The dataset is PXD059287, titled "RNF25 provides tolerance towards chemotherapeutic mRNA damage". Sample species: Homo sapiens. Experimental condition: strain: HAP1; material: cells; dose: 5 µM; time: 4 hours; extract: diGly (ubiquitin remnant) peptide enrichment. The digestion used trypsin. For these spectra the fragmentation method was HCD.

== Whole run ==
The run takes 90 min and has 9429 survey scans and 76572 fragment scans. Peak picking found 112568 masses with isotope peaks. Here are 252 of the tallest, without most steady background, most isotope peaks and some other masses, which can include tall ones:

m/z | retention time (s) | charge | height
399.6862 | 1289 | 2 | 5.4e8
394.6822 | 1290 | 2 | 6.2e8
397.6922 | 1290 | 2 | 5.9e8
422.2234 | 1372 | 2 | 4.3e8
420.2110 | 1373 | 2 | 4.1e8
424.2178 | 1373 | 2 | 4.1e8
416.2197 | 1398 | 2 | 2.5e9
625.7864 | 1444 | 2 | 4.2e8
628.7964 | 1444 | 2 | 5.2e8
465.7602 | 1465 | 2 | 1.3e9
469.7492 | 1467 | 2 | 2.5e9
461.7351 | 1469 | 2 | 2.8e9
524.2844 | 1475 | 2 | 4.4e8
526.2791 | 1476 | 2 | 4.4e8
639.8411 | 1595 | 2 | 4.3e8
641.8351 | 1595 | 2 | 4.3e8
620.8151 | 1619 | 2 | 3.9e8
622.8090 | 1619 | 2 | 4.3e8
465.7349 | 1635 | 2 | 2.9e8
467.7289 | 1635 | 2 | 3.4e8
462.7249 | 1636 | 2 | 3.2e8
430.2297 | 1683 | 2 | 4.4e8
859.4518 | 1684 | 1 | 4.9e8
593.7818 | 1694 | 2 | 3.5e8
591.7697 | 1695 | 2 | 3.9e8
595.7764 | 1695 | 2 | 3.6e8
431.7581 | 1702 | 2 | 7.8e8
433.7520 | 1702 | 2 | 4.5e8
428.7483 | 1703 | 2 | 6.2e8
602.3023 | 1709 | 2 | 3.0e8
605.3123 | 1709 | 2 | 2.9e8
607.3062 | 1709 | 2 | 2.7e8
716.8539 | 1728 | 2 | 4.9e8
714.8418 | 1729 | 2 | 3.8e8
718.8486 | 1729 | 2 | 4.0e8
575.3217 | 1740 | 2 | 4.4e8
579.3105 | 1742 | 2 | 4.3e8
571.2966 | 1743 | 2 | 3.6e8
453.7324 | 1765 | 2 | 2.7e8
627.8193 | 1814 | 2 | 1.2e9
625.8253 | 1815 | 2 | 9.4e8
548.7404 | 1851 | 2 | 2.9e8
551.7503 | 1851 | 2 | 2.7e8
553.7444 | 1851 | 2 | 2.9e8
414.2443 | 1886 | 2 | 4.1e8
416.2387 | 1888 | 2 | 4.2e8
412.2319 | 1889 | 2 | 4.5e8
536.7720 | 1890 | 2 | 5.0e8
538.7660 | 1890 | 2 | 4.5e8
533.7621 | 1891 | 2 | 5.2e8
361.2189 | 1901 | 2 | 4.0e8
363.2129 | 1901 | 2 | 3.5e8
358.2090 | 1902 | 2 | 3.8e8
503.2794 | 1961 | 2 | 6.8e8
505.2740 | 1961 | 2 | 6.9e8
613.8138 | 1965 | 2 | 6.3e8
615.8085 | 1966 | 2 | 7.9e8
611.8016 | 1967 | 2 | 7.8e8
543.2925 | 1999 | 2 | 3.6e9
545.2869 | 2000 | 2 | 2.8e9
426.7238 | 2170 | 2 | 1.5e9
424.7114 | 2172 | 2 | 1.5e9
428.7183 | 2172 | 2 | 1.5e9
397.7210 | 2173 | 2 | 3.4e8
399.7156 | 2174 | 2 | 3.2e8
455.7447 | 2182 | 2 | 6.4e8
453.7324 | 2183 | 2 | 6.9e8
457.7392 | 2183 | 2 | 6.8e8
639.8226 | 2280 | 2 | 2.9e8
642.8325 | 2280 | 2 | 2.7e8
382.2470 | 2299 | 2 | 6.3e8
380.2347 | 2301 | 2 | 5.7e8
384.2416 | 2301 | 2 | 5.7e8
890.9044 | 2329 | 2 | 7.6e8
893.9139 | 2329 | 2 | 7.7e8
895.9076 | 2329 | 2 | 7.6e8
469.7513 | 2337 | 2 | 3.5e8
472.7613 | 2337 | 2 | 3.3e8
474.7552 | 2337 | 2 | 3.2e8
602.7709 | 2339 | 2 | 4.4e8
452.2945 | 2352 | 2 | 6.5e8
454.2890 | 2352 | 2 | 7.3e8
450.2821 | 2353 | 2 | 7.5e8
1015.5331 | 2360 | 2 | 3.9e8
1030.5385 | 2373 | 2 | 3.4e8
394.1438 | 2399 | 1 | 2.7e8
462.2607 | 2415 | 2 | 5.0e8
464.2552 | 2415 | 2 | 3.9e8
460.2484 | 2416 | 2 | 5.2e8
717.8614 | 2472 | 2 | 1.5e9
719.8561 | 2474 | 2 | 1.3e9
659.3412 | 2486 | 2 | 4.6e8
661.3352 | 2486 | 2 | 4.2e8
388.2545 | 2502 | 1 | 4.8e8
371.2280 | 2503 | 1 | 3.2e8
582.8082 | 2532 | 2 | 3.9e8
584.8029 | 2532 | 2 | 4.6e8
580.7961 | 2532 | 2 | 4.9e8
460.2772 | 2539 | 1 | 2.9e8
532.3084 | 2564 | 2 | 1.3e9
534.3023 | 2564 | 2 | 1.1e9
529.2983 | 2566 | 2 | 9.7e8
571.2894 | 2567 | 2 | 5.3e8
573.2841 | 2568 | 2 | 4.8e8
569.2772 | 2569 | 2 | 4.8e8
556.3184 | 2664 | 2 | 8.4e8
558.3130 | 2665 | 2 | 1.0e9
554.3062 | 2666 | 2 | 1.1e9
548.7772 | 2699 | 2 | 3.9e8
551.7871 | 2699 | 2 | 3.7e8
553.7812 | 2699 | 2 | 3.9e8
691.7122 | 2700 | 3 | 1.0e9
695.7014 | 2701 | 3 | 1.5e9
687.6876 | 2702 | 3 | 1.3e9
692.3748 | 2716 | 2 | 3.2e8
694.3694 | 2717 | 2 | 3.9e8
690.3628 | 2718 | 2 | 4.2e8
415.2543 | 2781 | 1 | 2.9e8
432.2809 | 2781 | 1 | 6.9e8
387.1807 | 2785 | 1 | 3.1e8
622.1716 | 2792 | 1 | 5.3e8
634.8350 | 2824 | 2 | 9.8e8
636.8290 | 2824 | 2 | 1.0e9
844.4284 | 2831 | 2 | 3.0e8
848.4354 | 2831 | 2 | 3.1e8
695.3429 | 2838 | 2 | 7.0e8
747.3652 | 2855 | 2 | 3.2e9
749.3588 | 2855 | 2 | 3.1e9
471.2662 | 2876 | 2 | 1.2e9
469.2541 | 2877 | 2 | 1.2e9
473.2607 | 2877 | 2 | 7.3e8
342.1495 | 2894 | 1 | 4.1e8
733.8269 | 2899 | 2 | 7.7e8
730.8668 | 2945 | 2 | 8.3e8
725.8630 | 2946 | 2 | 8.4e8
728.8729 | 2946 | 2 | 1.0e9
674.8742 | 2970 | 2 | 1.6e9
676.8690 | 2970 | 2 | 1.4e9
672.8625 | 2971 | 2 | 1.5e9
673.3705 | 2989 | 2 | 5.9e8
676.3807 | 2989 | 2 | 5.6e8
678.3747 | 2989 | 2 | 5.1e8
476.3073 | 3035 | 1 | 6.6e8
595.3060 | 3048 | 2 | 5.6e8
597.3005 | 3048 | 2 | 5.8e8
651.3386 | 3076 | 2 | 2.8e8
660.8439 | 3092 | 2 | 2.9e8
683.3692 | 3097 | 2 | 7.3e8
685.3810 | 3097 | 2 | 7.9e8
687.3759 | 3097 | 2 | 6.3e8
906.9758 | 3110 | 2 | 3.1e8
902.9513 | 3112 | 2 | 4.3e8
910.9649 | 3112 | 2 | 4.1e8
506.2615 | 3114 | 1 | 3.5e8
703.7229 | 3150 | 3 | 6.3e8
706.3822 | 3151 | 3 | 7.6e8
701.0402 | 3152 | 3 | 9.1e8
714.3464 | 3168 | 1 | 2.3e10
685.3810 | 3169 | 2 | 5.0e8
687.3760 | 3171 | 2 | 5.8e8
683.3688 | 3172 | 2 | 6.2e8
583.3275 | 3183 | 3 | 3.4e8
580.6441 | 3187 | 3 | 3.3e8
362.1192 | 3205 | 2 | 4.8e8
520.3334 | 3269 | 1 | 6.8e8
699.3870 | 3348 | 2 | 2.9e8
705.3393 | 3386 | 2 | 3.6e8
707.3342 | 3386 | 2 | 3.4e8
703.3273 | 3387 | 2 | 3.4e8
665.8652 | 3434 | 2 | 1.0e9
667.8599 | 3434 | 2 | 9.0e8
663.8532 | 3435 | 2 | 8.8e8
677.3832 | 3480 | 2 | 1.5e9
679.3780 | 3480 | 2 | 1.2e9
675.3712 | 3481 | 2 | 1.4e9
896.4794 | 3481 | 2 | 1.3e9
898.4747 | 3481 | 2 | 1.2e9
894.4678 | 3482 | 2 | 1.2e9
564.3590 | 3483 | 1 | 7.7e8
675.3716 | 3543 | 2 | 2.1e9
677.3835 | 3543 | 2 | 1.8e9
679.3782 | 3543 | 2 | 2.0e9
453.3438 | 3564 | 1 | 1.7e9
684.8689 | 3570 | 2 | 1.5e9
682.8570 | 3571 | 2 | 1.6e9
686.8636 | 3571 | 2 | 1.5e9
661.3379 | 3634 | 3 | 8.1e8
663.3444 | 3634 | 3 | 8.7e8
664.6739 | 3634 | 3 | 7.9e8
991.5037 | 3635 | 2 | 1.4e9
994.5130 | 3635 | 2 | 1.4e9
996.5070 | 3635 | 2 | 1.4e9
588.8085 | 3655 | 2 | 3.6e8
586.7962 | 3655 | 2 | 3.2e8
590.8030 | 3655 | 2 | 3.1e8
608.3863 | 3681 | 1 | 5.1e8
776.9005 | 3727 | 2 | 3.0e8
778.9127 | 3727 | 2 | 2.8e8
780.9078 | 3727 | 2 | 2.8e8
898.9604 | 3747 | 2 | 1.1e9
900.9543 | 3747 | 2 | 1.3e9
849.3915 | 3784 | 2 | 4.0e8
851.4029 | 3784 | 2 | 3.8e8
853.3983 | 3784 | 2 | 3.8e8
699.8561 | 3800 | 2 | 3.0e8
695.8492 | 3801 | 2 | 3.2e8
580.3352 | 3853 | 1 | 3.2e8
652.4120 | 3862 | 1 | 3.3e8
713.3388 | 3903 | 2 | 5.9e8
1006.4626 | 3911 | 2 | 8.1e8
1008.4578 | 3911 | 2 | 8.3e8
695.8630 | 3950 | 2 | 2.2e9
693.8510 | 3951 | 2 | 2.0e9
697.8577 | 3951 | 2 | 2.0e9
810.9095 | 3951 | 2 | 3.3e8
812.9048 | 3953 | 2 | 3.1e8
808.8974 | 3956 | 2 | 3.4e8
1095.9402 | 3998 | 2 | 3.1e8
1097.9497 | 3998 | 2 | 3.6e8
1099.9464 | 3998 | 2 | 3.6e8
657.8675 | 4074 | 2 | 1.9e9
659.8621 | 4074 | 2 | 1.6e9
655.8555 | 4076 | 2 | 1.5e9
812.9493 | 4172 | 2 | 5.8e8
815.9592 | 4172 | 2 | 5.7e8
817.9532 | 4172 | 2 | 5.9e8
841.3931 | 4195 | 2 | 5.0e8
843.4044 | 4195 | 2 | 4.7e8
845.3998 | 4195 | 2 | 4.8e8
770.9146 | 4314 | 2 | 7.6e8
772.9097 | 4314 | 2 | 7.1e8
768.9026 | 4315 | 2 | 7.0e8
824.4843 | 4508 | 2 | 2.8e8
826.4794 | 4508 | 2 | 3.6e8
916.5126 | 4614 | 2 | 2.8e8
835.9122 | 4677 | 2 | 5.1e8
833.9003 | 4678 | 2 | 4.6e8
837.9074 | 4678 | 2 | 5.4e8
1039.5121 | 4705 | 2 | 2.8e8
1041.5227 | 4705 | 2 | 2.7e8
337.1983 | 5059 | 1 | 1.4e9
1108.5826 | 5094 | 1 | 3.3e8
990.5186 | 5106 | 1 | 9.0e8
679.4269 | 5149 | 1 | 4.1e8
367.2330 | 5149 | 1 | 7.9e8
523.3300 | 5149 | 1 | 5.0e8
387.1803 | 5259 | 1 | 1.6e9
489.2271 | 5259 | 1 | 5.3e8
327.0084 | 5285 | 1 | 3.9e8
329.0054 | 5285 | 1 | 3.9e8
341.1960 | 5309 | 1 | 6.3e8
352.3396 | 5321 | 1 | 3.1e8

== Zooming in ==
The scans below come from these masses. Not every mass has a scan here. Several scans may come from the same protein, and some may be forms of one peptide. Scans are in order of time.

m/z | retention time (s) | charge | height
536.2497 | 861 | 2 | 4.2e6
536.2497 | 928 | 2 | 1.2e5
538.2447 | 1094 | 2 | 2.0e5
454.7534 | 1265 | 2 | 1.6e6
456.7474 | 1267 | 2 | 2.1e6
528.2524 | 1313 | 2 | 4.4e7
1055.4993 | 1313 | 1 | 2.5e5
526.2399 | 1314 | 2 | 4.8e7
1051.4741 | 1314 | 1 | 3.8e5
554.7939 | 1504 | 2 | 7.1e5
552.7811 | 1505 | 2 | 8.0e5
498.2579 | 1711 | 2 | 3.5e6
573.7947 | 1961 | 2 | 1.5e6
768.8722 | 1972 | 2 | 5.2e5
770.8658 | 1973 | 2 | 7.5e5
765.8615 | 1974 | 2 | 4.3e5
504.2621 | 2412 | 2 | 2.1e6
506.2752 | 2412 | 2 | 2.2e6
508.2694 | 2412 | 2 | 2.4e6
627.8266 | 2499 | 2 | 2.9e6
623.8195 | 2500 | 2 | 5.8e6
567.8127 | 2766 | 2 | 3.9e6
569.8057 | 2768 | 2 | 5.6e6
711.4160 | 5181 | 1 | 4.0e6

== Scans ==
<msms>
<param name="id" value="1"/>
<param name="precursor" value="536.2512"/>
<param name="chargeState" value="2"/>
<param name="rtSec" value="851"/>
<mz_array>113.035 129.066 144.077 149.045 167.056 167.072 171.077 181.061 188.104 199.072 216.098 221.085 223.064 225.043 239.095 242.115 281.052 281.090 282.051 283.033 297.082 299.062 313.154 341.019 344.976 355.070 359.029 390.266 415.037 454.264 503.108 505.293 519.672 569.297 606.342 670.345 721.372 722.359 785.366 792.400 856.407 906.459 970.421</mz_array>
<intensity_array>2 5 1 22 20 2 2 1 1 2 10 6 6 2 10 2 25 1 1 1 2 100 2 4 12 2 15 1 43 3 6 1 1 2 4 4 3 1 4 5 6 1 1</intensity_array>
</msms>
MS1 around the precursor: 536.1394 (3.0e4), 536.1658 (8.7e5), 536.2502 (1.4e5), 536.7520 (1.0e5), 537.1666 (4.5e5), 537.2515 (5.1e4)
Putative peptide: TNADTDGM[+15.9949]VK[+4.0251]
Match confidence: 0.90
From: Dihydrolipoyl dehydrogenase, mitochondrial (DLD, P09622)
Peak assignments:
188.104 a2
199.072 b2-NH3
216.098 b2
390.266 y4-CH4SO
454.264 y4
505.293 y5-CH4SO
569.297 y5
606.342 y6-CH4SO
670.345 y6
721.372 y7-CH4SO
785.366 y7
856.407 y8

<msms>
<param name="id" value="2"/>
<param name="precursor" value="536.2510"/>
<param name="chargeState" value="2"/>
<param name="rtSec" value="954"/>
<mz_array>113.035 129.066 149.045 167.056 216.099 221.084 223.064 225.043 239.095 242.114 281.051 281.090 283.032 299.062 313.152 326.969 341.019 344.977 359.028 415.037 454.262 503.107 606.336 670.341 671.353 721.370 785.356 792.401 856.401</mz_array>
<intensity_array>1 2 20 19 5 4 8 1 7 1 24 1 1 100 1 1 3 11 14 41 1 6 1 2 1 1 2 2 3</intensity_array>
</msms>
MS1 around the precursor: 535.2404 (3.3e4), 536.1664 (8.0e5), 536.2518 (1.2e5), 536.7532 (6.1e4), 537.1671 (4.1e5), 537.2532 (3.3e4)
Same precursor as scan 1, but 2 min later. Shared peaks include scan 1's b2, y4, y6, y7 and y8.
Putative peptide: TNADTDGM[+15.9949]VK[+4.0251]
Match confidence: 0.80
Lower-ranked matches: something unlisted 0.20
From: Dihydrolipoyl dehydrogenase, mitochondrial (DLD, P09622), if the peptide is right
Peak assignments:
216.099 b2
454.262 y4
606.336 y6-CH4SO
670.341 y6
721.370 y7-CH4SO
785.356 y7
792.401 y8-CH4SO
856.401 y8

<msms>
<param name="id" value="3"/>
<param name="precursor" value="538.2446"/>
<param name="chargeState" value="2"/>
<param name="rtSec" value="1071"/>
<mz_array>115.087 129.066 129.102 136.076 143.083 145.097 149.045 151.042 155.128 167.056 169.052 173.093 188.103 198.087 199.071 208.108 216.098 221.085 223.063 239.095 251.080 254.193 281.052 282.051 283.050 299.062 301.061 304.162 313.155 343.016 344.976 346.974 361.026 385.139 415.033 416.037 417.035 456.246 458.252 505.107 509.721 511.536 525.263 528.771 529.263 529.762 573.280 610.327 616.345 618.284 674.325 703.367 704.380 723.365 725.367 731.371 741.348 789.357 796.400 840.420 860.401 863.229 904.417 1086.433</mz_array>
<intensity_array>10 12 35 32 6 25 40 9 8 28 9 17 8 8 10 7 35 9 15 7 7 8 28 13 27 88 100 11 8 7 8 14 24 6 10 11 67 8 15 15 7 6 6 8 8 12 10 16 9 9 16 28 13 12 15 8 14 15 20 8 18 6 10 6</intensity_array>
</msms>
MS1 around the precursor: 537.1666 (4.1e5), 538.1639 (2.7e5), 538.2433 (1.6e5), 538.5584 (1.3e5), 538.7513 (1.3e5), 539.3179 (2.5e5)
Compared with scan 1, the neutral mass is about 3.99 Da heavier. Shared peaks include that scan's b2. Moved by the same mass: that scan's y4 to 458.252, y5 to 573.280, y6 to 674.325, y7 to 789.357, y8 to 860.401.
Putative peptide: TNADTDGM[+15.9949]VK[+8.0142]
Match confidence: 0.90
From: Dihydrolipoyl dehydrogenase, mitochondrial (DLD, P09622)
Peak assignments:
155.128 y1
188.103 a2
198.087 b2-H2O
199.071 b2-NH3
216.098 b2
254.193 y2
385.139 b4-NH3
458.252 y4
573.280 y5
610.327 y6-CH4SO
674.325 y6
789.357 y7
796.400 y8-CH4SO
860.401 y8

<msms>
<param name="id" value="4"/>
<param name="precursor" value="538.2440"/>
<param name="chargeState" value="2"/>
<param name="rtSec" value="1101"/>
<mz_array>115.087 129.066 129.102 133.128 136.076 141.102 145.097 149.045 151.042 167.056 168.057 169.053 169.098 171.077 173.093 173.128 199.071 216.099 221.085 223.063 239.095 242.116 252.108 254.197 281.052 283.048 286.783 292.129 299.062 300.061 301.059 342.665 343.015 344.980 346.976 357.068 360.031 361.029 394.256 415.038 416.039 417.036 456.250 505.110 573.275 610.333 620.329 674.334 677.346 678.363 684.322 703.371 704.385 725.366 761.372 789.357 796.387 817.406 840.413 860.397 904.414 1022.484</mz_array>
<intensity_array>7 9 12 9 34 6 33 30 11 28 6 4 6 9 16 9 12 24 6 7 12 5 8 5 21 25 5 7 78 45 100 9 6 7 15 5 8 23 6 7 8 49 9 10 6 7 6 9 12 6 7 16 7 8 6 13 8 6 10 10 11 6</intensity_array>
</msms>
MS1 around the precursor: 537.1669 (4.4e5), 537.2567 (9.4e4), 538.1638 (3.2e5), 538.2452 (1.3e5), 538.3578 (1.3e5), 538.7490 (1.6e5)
Same precursor as scan 3 and at about the same time. Recurring here: scan 3's b2, y2, y5, y6, y7 and y8.
Putative peptide: TNADTDGM[+15.9949]VK[+8.0142]
Match confidence: 0.75
Lower-ranked matches: something unlisted 0.25
From: Dihydrolipoyl dehydrogenase, mitochondrial (DLD, P09622), if the peptide is right
Peak assignments:
199.071 b2-NH3
216.099 b2
254.197 y2
394.256 y4-CH4SO
573.275 y5
610.333 y6-CH4SO
674.334 y6
789.357 y7
860.397 y8

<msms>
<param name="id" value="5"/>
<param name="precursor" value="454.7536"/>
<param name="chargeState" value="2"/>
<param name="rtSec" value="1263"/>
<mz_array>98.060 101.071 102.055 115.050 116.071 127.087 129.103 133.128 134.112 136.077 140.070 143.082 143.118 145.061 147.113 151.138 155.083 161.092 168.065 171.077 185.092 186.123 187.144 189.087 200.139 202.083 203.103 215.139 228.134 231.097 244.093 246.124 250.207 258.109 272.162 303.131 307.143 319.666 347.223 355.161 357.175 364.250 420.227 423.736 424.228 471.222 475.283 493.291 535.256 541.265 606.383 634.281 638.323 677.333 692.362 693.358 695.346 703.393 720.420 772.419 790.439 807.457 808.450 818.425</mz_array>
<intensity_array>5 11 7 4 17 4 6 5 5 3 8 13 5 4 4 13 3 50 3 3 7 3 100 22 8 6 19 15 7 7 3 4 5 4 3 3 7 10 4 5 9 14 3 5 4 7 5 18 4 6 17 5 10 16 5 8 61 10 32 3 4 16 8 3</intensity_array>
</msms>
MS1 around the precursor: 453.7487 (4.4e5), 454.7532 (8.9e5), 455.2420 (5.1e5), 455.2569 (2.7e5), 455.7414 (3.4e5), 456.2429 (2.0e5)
Putative peptide: TSNLENVK[+4.0251]
Match confidence: 0.99
From: Histamine N-methyltransferase (HNMT, P50135)
Peak assignments:
102.055 imm. E
133.128 y1-H2O
134.112 y1-NH3
151.138 y1
161.092 a2
171.077 b2-H2O
189.087 b2
250.207 y2
303.131 b3
347.223 y3-NH3
357.175 int NLE
364.250 y3
471.222 int NLEN
475.283 y4-H2O
493.291 y4
606.383 y5
703.393 y6-NH3
720.420 y6
807.457 y7

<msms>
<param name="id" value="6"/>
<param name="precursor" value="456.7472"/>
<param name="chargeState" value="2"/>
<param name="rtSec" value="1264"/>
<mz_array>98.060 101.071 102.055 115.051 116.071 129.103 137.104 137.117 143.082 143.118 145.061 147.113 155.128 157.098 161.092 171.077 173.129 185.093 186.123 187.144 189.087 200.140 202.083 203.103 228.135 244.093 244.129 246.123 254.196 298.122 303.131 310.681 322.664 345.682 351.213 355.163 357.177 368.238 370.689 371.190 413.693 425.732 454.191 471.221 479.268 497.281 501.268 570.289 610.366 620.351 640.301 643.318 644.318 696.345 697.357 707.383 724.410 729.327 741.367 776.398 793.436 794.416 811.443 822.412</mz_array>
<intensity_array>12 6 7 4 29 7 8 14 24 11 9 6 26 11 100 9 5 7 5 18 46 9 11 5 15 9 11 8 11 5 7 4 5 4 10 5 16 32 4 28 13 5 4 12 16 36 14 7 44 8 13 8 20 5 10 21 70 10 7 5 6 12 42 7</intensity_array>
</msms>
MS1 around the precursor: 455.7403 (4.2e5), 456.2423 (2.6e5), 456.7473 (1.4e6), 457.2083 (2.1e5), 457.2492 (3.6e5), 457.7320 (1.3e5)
Against scan 5, this peptide measures about 3.99 Da heavier. The peaks in common include that scan's b2 and b3. Moved by the same mass: scan 5's y1 to 155.128, y2 to 254.196, y3 to 368.238, y4 to 497.281, y5 to 610.366.
Putative peptide: TSNLENVK[+8.0142]
Match confidence: 0.99
From: Histamine N-methyltransferase (HNMT, P50135)
Peak assignments:
102.055 imm. E
137.117 y1-H2O
155.128 y1
161.092 a2
171.077 b2-H2O
189.087 b2
200.140 int NL-CO
202.083 int SN
228.135 int NL
244.093 int EN
254.196 y2
303.131 b3
351.213 y3-NH3
357.177 int NLE
368.238 y3
471.221 int NLEN
479.268 y4-H2O
497.281 y4
610.366 y5
707.383 y6-NH3
724.410 y6
793.436 y7-H2O
794.416 y7-NH3
811.443 y7

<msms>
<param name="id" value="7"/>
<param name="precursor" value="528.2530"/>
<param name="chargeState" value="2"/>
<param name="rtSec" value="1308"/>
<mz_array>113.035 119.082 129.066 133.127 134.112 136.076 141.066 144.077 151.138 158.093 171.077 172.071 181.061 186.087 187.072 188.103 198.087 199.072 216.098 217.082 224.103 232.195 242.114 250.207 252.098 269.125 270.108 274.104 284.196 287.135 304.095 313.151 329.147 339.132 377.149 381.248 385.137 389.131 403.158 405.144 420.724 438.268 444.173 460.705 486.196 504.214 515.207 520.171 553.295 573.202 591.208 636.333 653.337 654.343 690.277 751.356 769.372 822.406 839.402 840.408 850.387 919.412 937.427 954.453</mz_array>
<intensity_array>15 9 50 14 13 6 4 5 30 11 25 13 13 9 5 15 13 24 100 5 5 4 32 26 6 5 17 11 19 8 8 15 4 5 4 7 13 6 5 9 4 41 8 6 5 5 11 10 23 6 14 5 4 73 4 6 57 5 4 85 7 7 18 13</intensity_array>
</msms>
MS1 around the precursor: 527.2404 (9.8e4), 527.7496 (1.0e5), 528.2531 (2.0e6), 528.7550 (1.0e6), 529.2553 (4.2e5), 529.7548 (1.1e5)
Compared with scan 1, this peptide measures about 16.00 Da lighter. The peaks in common include that scan's b2. Moved by the same mass: scan 1's y4 to 438.268, y5 to 553.295, y6 to 654.343, y7 to 769.372, y8 to 840.408.
Putative peptide: TNADTDGMVK[+4.0251]
Match confidence: 0.99
From: Dihydrolipoyl dehydrogenase, mitochondrial (DLD, P09622)
Peak assignments:
133.127 y1-H2O
134.112 y1-NH3
151.138 y1
158.093 int NA-CO
186.087 int NA
187.072 int AD
188.103 a2
198.087 b2-H2O
199.072 b2-NH3
216.098 b2
217.082 int DT
232.195 y2-H2O
250.207 y2
269.125 b3-H2O
270.108 b3-NH3
274.104 int TDG
287.135 b3
304.095 int DGM
381.248 y3
385.137 b4-NH3
389.131 int DTDG
405.144 int TDGM
438.268 y4
553.295 y5
636.333 y6-H2O
654.343 y6
751.356 y7-H2O
769.372 y7
840.408 y8
937.427 y9-NH3
954.453 y9

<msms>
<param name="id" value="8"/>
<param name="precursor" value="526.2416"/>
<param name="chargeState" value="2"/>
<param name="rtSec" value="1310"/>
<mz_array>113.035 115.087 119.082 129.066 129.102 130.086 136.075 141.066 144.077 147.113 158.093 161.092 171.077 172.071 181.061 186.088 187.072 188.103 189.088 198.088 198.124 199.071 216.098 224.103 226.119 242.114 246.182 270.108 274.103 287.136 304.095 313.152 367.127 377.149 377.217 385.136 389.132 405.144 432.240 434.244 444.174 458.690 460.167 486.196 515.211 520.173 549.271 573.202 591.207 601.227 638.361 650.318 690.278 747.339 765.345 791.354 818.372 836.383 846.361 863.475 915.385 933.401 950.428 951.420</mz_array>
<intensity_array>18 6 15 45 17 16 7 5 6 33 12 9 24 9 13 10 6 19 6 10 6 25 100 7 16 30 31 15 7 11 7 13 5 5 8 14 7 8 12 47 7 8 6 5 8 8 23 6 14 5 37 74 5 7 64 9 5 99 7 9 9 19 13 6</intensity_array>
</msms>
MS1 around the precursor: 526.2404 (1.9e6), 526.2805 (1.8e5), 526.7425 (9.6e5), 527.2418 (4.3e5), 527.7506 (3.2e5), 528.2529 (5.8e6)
Relative to scan 7, the neutral mass is about 4.02 Da lighter. Shared peaks include scan 7's b2 and b3. Moved by the same mass: scan 7's y1 to 147.113, y2 to 246.182, y4 to 434.244, y5 to 549.271, y6 to 650.318.
Putative peptide: TNADTDGMVK
Match confidence: 0.99
From: Dihydrolipoyl dehydrogenase, mitochondrial (DLD, P09622)
Peak assignments:
129.102 y1-H2O
130.086 y1-NH3
147.113 y1
158.093 int NA-CO
186.088 int NA
187.072 int AD
188.103 a2
198.088 b2-H2O
199.071 b2-NH3
216.098 b2
246.182 y2
270.108 b3-NH3
274.103 int TDG
287.136 b3
304.095 int DGM
385.136 b4-NH3
389.132 int DTDG
405.144 int TDGM
434.244 y4
549.271 y5
650.318 y6
747.339 y7-H2O
765.345 y7
818.372 y8-H2O
836.383 y8
933.401 y9-NH3
950.428 y9

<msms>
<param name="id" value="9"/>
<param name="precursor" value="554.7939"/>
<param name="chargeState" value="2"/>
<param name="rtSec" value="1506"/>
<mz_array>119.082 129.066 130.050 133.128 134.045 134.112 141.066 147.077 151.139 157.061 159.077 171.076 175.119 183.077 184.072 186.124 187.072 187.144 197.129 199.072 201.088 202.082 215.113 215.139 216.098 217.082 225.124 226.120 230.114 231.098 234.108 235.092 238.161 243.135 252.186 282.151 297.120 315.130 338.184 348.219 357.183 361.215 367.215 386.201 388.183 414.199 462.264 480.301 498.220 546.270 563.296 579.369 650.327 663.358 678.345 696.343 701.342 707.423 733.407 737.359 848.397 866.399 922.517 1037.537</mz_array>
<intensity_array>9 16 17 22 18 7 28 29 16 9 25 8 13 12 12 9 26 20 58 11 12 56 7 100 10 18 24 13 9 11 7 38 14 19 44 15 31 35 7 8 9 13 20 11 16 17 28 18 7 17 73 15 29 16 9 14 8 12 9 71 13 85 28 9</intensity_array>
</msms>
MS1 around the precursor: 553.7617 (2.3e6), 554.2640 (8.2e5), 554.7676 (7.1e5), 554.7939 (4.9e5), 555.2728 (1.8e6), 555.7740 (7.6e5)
Putative peptide: ADGGTQVIDTK[+4.0251]
Match confidence: 0.99
From: Dihydrolipoyl dehydrogenase, mitochondrial (DLD, P09622)
Peak assignments:
133.128 y1-H2O
134.112 y1-NH3
151.139 y1
159.077 a2
187.072 b2
216.098 a3
252.186 y2
367.215 y3
480.301 y4
579.369 y5
707.423 y6
922.517 y9
1037.537 y10

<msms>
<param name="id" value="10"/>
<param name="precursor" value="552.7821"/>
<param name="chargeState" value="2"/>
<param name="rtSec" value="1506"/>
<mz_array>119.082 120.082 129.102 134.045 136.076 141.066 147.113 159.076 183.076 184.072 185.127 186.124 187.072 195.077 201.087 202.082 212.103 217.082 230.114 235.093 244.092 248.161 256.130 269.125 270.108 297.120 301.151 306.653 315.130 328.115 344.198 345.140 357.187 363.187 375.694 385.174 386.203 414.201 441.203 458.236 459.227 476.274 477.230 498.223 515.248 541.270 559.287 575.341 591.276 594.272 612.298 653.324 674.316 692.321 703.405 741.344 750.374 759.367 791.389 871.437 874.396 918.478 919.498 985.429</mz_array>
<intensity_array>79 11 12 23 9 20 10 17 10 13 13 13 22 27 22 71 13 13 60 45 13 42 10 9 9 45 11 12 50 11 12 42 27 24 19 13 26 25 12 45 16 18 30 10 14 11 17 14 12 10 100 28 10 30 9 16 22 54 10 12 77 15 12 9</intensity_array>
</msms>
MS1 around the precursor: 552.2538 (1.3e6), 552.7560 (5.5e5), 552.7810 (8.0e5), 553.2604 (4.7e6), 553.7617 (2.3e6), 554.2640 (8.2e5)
Compared with scan 9, the neutral mass is about 4.02 Da lighter. Recurring here: scan 9's b2. Shifted by that mass: that scan's y1 to 147.113, y2 to 248.161, y3 to 363.187, y4 to 476.274, y5 to 575.341.
Putative peptide: ADGGTQVIDTK
Match confidence: 0.90
From: Dihydrolipoyl dehydrogenase, mitochondrial (DLD, P09622)
Peak assignments:
129.102 y1-H2O
147.113 y1
159.076 a2
187.072 b2
244.092 b3
248.161 y2
363.187 y3
476.274 y4
575.341 y5
703.405 y6

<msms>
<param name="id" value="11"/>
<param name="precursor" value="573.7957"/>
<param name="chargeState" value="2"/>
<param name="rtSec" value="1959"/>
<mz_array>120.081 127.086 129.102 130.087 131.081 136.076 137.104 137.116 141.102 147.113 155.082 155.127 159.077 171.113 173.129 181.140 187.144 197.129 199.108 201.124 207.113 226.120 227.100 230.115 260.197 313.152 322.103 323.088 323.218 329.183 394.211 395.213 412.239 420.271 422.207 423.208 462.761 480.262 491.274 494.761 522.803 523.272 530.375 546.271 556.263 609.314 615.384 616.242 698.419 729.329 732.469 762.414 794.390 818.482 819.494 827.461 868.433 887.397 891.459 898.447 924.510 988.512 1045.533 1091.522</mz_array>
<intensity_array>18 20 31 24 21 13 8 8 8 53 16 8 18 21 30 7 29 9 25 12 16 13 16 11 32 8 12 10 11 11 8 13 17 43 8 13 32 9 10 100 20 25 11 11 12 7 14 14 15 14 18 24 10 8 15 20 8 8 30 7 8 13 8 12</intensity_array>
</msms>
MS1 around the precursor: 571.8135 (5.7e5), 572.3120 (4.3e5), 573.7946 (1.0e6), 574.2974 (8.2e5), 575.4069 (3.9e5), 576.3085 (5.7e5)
Putative peptide: TGPEM[+15.9949]QNILK
Match confidence: 0.99
From: Multiple inositol polyphosphate phosphatase 1 (MINPP1, Q9UNW1)
Peak assignments:
129.102 y1-H2O
130.087 y1-NH3
131.081 a2
147.113 y1
159.077 b2
260.197 y2
462.761 y8-CH4SO++
491.274 y9-CH4SO++
494.761 y8++
523.272 y9++
615.384 y5
616.242 int PEM[+15.9949]QN
698.419 y6-CH4SO
729.329 int PEM[+15.9949]QNI
762.414 y6
827.461 y7-CH4SO
887.397 b8
891.459 y7
988.512 y8
1045.533 y9

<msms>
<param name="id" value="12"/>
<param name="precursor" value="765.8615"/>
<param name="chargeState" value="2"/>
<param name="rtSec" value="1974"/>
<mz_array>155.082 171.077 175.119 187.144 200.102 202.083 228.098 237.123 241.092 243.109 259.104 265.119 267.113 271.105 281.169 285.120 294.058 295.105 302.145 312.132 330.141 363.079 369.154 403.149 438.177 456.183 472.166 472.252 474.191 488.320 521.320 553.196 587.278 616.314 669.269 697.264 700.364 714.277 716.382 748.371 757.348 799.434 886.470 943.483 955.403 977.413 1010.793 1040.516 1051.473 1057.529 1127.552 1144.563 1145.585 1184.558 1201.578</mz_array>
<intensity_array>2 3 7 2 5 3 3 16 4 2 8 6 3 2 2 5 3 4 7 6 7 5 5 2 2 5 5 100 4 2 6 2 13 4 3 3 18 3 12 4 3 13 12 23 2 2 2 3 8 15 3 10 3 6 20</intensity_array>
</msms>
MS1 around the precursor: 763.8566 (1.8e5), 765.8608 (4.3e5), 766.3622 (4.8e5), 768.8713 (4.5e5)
Putative peptide: SGGGAGSNGSVLDPAER
Match confidence: 0.99
From: Isoform 2 of Plectin (PLEC, Q15149-2) (or a close relative)
Peak assignments:
175.119 y1
202.083 b3
241.092 b4-H2O
243.109 int GGGA
259.104 b4
302.145 a5
312.132 b5-H2O
330.141 b5
369.154 b6-H2O
456.183 b7-H2O
472.252 y4
474.191 b7
587.278 y5
700.364 y6
714.277 b10-H2O
757.348 precursor-NH3++
799.434 y7
886.470 y8
943.483 y9
1040.516 y10-NH3
1057.529 y10
1144.563 y11
1184.558 y12-NH3
1201.578 y12

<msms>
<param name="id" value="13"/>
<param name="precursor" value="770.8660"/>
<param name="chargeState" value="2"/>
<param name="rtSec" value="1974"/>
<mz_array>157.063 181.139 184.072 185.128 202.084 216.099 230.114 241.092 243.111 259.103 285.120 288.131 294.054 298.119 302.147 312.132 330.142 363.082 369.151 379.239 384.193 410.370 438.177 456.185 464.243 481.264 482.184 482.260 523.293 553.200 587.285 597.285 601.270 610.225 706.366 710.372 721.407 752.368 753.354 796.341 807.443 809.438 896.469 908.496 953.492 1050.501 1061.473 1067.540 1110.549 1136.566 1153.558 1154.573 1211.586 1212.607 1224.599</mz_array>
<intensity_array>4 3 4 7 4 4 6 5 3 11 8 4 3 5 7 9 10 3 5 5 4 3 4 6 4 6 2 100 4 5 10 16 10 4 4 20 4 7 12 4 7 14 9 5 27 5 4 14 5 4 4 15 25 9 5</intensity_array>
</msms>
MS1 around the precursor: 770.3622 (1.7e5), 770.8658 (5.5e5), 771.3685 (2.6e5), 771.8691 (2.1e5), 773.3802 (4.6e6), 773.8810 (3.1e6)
Compared with scan 12, this peptide measures about 10.01 Da heavier. Recurring here: scan 12's b3, b4 and b5. Shifted by that mass: that scan's y1 to 185.128, y4 to 482.260, y5 to 597.285, y6 to 710.372, y7 to 809.438.
Putative peptide: SGGGAGSNGSVLDPAER[+10.0083]
Match confidence: 0.99
From: Isoform 2 of Plectin (PLEC, Q15149-2) (or a close relative)
Peak assignments:
184.072 b3-H2O
185.128 y1
202.084 b3
216.099 int AGS
241.092 b4-H2O
243.111 int GGGA
259.103 b4
302.147 a5
312.132 b5-H2O
330.142 b5
369.151 b6-H2O
456.185 b7-H2O
464.243 y4-H2O
482.260 y4
597.285 y5
710.372 y6
809.438 y7
896.469 y8
953.492 y9
1050.501 y10-NH3
1067.540 y10
1136.566 y11-H2O
1154.573 y11
1211.586 y12

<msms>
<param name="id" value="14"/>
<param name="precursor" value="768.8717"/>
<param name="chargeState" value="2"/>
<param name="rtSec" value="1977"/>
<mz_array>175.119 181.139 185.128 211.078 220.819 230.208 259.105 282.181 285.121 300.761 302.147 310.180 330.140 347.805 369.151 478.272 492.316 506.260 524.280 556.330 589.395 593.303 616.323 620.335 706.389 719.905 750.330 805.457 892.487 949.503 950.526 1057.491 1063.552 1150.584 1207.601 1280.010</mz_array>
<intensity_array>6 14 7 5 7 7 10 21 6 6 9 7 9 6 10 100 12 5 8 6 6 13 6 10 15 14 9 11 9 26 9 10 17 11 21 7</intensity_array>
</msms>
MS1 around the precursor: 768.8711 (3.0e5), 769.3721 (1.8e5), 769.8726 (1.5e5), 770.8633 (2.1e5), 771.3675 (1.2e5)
Relative to scan 12, the neutral mass is about 6.02 Da heavier. Recurring here: scan 12's b4 and b5. Shifted by that mass: that scan's y1 to 181.139, y4 to 478.272, y5 to 593.303, y6 to 706.389, y7 to 805.457.
Putative peptide: SGGGAGSNGSVLDPAER[+6.0201]
Match confidence: 0.99
From: Isoform 2 of Plectin (PLEC, Q15149-2) (or a close relative)
Peak assignments:
181.139 y1
259.105 b4
302.147 a5
310.180 y2
330.140 b5
369.151 b6-H2O
478.272 y4
593.303 y5
706.389 y6
805.457 y7
892.487 y8
949.503 y9
1063.552 y10
1150.584 y11
1207.601 y12

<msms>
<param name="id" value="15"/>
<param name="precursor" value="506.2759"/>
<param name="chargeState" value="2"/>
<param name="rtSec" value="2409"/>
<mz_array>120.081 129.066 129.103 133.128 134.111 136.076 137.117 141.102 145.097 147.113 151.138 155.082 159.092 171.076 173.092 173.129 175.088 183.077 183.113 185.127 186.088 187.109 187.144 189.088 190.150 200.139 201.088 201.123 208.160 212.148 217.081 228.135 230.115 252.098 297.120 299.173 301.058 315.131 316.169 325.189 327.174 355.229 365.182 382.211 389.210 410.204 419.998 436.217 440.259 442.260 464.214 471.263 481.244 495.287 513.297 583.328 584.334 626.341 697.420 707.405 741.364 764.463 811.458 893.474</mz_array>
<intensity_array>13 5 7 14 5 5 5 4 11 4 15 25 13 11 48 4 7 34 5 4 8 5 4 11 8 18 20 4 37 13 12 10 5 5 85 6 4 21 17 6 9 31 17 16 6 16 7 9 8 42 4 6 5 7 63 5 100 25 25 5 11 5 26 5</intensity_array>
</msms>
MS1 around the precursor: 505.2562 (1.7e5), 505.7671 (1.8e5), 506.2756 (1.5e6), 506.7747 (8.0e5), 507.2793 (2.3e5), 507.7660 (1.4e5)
Putative peptide: EANLAASFGK[+4.0251]
Match confidence: 0.99
From: Dihydrolipoyl dehydrogenase, mitochondrial (DLD, P09622)
Peak assignments:
120.081 imm. F
133.128 y1-H2O
134.111 y1-NH3
151.138 y1
173.092 a2
183.077 b2-H2O
185.127 int LA
186.088 int AN
190.150 y2-H2O
200.139 int NL-CO
201.088 b2
208.160 y2
228.135 int NL
230.115 int AAS
297.120 b3-H2O
299.173 int ANL
315.131 b3
355.229 y3
410.204 b4-H2O
442.260 y4
481.244 b5-H2O
495.287 y5-H2O
513.297 y5
584.334 y6
697.420 y7
811.458 y8

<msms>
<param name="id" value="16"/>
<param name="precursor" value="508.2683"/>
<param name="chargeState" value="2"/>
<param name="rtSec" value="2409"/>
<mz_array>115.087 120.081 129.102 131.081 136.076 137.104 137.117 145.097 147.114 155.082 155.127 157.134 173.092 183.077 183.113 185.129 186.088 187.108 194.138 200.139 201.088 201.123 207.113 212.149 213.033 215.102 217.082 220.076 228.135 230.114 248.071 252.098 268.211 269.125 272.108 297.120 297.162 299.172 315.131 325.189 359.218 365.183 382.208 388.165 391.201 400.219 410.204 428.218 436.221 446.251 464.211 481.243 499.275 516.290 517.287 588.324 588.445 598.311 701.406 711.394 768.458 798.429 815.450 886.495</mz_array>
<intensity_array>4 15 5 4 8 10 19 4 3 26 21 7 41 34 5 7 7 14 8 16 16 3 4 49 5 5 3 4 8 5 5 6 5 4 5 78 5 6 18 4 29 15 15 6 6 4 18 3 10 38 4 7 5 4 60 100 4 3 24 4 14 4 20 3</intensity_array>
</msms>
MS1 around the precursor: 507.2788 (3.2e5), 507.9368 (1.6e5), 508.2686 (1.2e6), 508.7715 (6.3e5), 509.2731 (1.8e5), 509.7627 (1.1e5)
Relative to scan 15, the neutral mass is about 3.98 Da heavier. The peaks in common include that scan's b2 and b3. Shifted by that mass: scan 15's y1 to 155.127, y2 to 212.149, y3 to 359.218, y4 to 446.251, y5 to 517.287.
Putative peptide: EANLAASFGK[+8.0142]
Match confidence: 0.99
From: Dihydrolipoyl dehydrogenase, mitochondrial (DLD, P09622)
Peak assignments:
120.081 imm. F
137.117 y1-H2O
155.127 y1
157.134 int LA-CO
173.092 a2
183.077 b2-H2O
185.129 int LA
186.088 int AN
194.138 y2-H2O
200.139 int NL-CO
201.088 b2
212.149 y2
228.135 int NL
230.114 int AAS
297.120 b3-H2O
299.172 int ANL
315.131 b3
359.218 y3
400.219 a4
410.204 b4-H2O
428.218 b4
446.251 y4
481.243 b5-H2O
499.275 y5-H2O
517.287 y5
588.324 y6
701.406 y7
798.429 y8-NH3
815.450 y8
886.495 y9

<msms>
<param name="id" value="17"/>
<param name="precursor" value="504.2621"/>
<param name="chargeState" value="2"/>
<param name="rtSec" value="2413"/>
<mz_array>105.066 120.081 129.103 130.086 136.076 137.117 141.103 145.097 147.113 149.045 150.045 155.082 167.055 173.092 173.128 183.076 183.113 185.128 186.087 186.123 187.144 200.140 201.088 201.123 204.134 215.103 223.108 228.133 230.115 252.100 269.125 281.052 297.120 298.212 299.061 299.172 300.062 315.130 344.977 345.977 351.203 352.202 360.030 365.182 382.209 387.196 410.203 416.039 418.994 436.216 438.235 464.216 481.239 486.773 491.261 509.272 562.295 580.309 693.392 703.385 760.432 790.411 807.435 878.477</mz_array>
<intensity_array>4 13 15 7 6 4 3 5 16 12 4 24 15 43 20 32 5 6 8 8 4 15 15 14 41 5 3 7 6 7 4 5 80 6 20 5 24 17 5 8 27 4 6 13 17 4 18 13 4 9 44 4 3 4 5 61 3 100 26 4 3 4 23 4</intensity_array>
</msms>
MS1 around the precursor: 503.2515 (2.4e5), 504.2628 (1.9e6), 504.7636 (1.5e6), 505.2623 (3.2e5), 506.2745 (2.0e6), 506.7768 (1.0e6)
Against scan 15, this peptide measures about 4.03 Da lighter. The peaks in common include scan 15's b2 and b3. Moved by the same mass: that scan's y1 to 147.113, y2 to 204.134, y3 to 351.203, y4 to 438.235, y5 to 509.272.
Putative peptide: EANLAASFGK
Match confidence: 0.99
From: Dihydrolipoyl dehydrogenase, mitochondrial (DLD, P09622)
Peak assignments:
120.081 imm. F
129.103 y1-H2O
130.086 y1-NH3
147.113 y1
173.092 a2
183.076 b2-H2O
185.128 int LA
186.087 int AN
186.123 y2-H2O
200.140 int NL-CO
201.088 b2
204.134 y2
228.133 int NL
230.115 int AAS
297.120 b3-H2O
299.172 int ANL
315.130 b3
351.203 y3
410.203 b4-H2O
438.235 y4
481.239 b5-H2O
491.261 y5-H2O
509.272 y5
562.295 y6-H2O
580.309 y6
693.392 y7
790.411 y8-NH3
807.435 y8
878.477 y9

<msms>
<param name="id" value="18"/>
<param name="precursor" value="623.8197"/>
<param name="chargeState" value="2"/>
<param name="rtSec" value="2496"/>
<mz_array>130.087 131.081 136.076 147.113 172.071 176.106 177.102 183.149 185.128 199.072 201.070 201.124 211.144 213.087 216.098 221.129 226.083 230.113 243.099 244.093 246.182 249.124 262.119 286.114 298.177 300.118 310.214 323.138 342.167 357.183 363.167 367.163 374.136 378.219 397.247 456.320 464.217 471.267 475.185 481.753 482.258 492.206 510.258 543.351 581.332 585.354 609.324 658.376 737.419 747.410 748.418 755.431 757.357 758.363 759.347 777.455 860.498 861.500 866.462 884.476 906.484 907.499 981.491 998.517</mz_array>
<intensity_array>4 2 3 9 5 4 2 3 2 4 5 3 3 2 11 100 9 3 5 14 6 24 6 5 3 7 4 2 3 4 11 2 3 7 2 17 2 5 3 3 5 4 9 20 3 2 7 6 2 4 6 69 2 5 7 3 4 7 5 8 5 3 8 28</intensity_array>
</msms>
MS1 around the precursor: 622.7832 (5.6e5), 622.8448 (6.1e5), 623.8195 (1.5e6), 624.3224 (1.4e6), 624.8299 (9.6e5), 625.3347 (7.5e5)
Putative peptide: TFNEPDSPIVK
Match confidence: 0.99
From: Bromodomain and WD repeat-containing protein 3 (BRWD3, Q6RI45)
Peak assignments:
130.087 y1-NH3
147.113 y1
183.149 int PI-CO
211.144 int PI
213.087 int PD
216.098 int NE-CO
221.129 a2
226.083 int NE-H2O
244.093 int NE
246.182 y2
249.124 b2
262.119 int FN
298.177 int SPI
300.118 int PDS
310.214 int PIV
363.167 b3
378.219 y7++
397.247 int SPIV
456.320 y4
464.217 a4
475.185 b4-NH3
492.206 b4
510.258 int PDSPI
543.351 y5
609.324 int PDSPIV
658.376 y6
737.419 y7-H2O
755.431 y7
866.462 y8-H2O
884.476 y8
981.491 y9-NH3
998.517 y9

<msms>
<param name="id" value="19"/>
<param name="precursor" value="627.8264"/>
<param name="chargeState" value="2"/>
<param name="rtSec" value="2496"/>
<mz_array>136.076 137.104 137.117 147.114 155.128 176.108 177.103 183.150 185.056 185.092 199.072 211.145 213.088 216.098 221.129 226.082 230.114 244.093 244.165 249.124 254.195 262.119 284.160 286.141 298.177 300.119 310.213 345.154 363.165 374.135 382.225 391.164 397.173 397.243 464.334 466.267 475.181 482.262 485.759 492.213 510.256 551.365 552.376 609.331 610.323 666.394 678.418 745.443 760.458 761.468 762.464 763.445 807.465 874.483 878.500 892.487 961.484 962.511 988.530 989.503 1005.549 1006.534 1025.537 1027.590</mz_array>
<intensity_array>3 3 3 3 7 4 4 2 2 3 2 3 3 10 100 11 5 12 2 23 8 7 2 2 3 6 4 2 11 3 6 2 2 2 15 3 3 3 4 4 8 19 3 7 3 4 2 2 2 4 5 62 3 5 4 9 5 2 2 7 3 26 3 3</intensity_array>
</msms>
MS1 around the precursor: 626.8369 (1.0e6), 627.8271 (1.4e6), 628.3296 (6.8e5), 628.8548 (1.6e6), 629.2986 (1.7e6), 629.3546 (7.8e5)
Relative to scan 18, this peptide measures about 8.01 Da heavier. The peaks in common include scan 18's b2, b3 and b4. Moved by the same mass: that scan's y1 to 155.128, y2 to 254.195, y4 to 464.334, y5 to 551.365, y6 to 666.394.
Putative peptide: TFNEPDSPIVK[+8.0142]
Match confidence: 0.99
From: Bromodomain and WD repeat-containing protein 3 (BRWD3, Q6RI45)
Peak assignments:
137.117 y1-H2O
155.128 y1
183.150 int PI-CO
185.092 int SP
211.145 int PI
213.088 int PD
216.098 int NE-CO
221.129 a2
226.082 int NE-H2O
244.093 int NE
249.124 b2
254.195 y2
262.119 int FN
298.177 int SPI
300.119 int PDS
310.213 int PIV
345.154 b3-H2O
363.165 b3
382.225 y7++
391.164 int FNE
397.173 int PDSP
397.243 int SPIV
464.334 y4
475.181 b4-NH3
492.213 b4
510.256 int PDSPI
551.365 y5
666.394 y6
745.443 y7-H2O
763.445 y7
874.483 y8-H2O
892.487 y8
988.530 y9-H2O
989.503 y9-NH3
1006.534 y9

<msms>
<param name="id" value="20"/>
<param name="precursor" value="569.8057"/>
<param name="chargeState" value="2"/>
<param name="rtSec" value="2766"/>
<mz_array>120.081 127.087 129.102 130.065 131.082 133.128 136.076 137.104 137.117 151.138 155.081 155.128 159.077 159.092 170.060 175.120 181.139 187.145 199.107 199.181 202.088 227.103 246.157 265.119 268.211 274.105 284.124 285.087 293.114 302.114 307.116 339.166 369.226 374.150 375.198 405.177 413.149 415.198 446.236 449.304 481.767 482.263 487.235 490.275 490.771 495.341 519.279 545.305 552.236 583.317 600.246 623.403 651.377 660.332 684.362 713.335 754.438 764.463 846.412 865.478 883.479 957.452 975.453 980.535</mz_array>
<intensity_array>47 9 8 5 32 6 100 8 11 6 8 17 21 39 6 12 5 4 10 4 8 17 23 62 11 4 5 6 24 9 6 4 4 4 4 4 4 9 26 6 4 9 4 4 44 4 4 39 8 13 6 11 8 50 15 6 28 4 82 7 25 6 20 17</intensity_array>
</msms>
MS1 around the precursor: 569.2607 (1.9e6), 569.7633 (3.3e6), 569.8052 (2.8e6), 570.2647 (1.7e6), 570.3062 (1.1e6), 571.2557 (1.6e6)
Compared with scan 11, the neutral mass is about 7.98 Da lighter. Shared peaks include that scan's b2. Moved by the same mass, divided by the ion's charge: that scan's y6 to 754.438, y7 to 883.479, y8 to 980.535, y8++ to 490.771, y9++ to 519.279.
Putative peptide: TGPEMQNILK[+8.0142]
Match confidence: 0.99
From: Multiple inositol polyphosphate phosphatase 1 (MINPP1, Q9UNW1)
Peak assignments:
131.082 a2
137.117 y1-H2O
155.128 y1
159.077 b2
268.211 y2
284.124 int GPE
374.150 int MQN
481.767 y8-H2O++
482.263 y8-NH3++
487.235 int MQNI
490.771 y8++
495.341 y4
519.279 y9++
600.246 int PEMQN
623.403 y5
754.438 y6
865.478 y7-H2O
883.479 y7
980.535 y8

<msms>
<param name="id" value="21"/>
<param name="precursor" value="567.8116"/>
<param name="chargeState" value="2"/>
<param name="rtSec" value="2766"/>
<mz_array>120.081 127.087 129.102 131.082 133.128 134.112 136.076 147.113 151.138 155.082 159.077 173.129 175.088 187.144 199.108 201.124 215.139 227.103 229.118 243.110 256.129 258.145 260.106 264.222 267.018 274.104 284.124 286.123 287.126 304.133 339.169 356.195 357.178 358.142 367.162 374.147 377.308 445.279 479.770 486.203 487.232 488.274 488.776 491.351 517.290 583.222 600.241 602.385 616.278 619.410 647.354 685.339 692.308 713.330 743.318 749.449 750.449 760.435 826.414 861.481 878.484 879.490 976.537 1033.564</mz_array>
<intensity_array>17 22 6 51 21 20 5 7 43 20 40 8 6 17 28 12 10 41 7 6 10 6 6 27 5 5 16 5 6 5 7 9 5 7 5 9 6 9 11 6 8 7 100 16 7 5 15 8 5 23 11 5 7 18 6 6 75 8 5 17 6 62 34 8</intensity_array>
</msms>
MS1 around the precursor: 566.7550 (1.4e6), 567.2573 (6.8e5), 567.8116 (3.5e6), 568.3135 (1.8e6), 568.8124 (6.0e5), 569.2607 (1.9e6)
Relative to scan 20, this peptide measures about 3.99 Da lighter. Shared peaks include scan 20's b2. Shifted by that mass: that scan's y1 to 151.138, y2 to 264.222, y4 to 491.351, y5 to 619.410, y6 to 750.449.
Putative peptide: TGPEMQNILK[+4.0251]
Match confidence: 0.99
From: Multiple inositol polyphosphate phosphatase 1 (MINPP1, Q9UNW1)
Peak assignments:
127.087 int GP-CO
131.082 a2
133.128 y1-H2O
134.112 y1-NH3
151.138 y1
155.082 int GP
159.077 b2
199.108 int PE-CO
227.103 int PE
243.110 int QN
256.129 b3
260.106 int MQ
264.222 y2
284.124 int GPE
356.195 int QNI
358.142 int PEM
367.162 b4-H2O
374.147 int MQN
377.308 y3
479.770 y8-H2O++
486.203 int PEMQ
487.232 int MQNI
488.776 y8++
491.351 y4
517.290 y9++
602.385 y5-NH3
619.410 y5
713.330 int PEMQNI
750.449 y6
861.481 y7-H2O
879.490 y7
976.537 y8
1033.564 y9

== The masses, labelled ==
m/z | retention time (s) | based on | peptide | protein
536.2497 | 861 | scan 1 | TNADTDGM[+15.9949]VK[+4.0251] | DLD
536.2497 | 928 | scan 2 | TNADTDGM[+15.9949]VK[+4.0251] (uncertain) | DLD, if the peptide is right
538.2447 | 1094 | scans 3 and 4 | TNADTDGM[+15.9949]VK[+8.0142] | DLD
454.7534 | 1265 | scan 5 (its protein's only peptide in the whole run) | TSNLENVK[+4.0251] | HNMT (rests on one peptide)
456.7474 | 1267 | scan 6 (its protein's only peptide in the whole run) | TSNLENVK[+8.0142] | HNMT (rests on one peptide)
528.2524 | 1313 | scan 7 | TNADTDGMVK[+4.0251] | DLD
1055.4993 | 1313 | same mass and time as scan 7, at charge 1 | TNADTDGMVK[+4.0251] | DLD
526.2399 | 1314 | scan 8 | TNADTDGMVK | DLD
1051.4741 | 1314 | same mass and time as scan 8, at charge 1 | TNADTDGMVK | DLD
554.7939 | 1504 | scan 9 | ADGGTQVIDTK[+4.0251] | DLD
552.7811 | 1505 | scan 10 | ADGGTQVIDTK | DLD
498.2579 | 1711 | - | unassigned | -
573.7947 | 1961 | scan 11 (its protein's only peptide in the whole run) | TGPEM[+15.9949]QNILK | MINPP1 (rests on one peptide)
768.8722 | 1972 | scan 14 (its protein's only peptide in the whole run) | SGGGAGSNGSVLDPAER[+6.0201] | PLEC (or a close relative) (rests on one peptide)
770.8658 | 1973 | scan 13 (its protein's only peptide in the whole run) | SGGGAGSNGSVLDPAER[+10.0083] | PLEC (or a close relative) (rests on one peptide)
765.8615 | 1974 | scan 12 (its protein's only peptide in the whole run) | SGGGAGSNGSVLDPAER | PLEC (or a close relative) (rests on one peptide)
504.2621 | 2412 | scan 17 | EANLAASFGK | DLD
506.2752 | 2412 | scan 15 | EANLAASFGK[+4.0251] | DLD
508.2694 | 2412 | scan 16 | EANLAASFGK[+8.0142] | DLD
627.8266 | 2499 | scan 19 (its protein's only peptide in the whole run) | TFNEPDSPIVK[+8.0142] | BRWD3 (rests on one peptide)
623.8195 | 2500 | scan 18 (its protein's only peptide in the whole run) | TFNEPDSPIVK | BRWD3 (rests on one peptide)
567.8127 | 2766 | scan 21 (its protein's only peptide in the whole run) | TGPEMQNILK[+4.0251] | MINPP1 (rests on one peptide)
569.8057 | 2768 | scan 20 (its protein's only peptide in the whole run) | TGPEMQNILK[+8.0142] | MINPP1 (rests on one peptide)
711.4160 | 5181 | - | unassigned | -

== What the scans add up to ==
- Scans 1, 3, 7, 8, 9, 10, 15, 16 and 17: 3 peptides of Dihydrolipoyl dehydrogenase, mitochondrial (DLD, P09622). These scans cover residues 167-177, 431-440 and 496-505 of its 509 residues. Scans 2 and 4 may belong here too.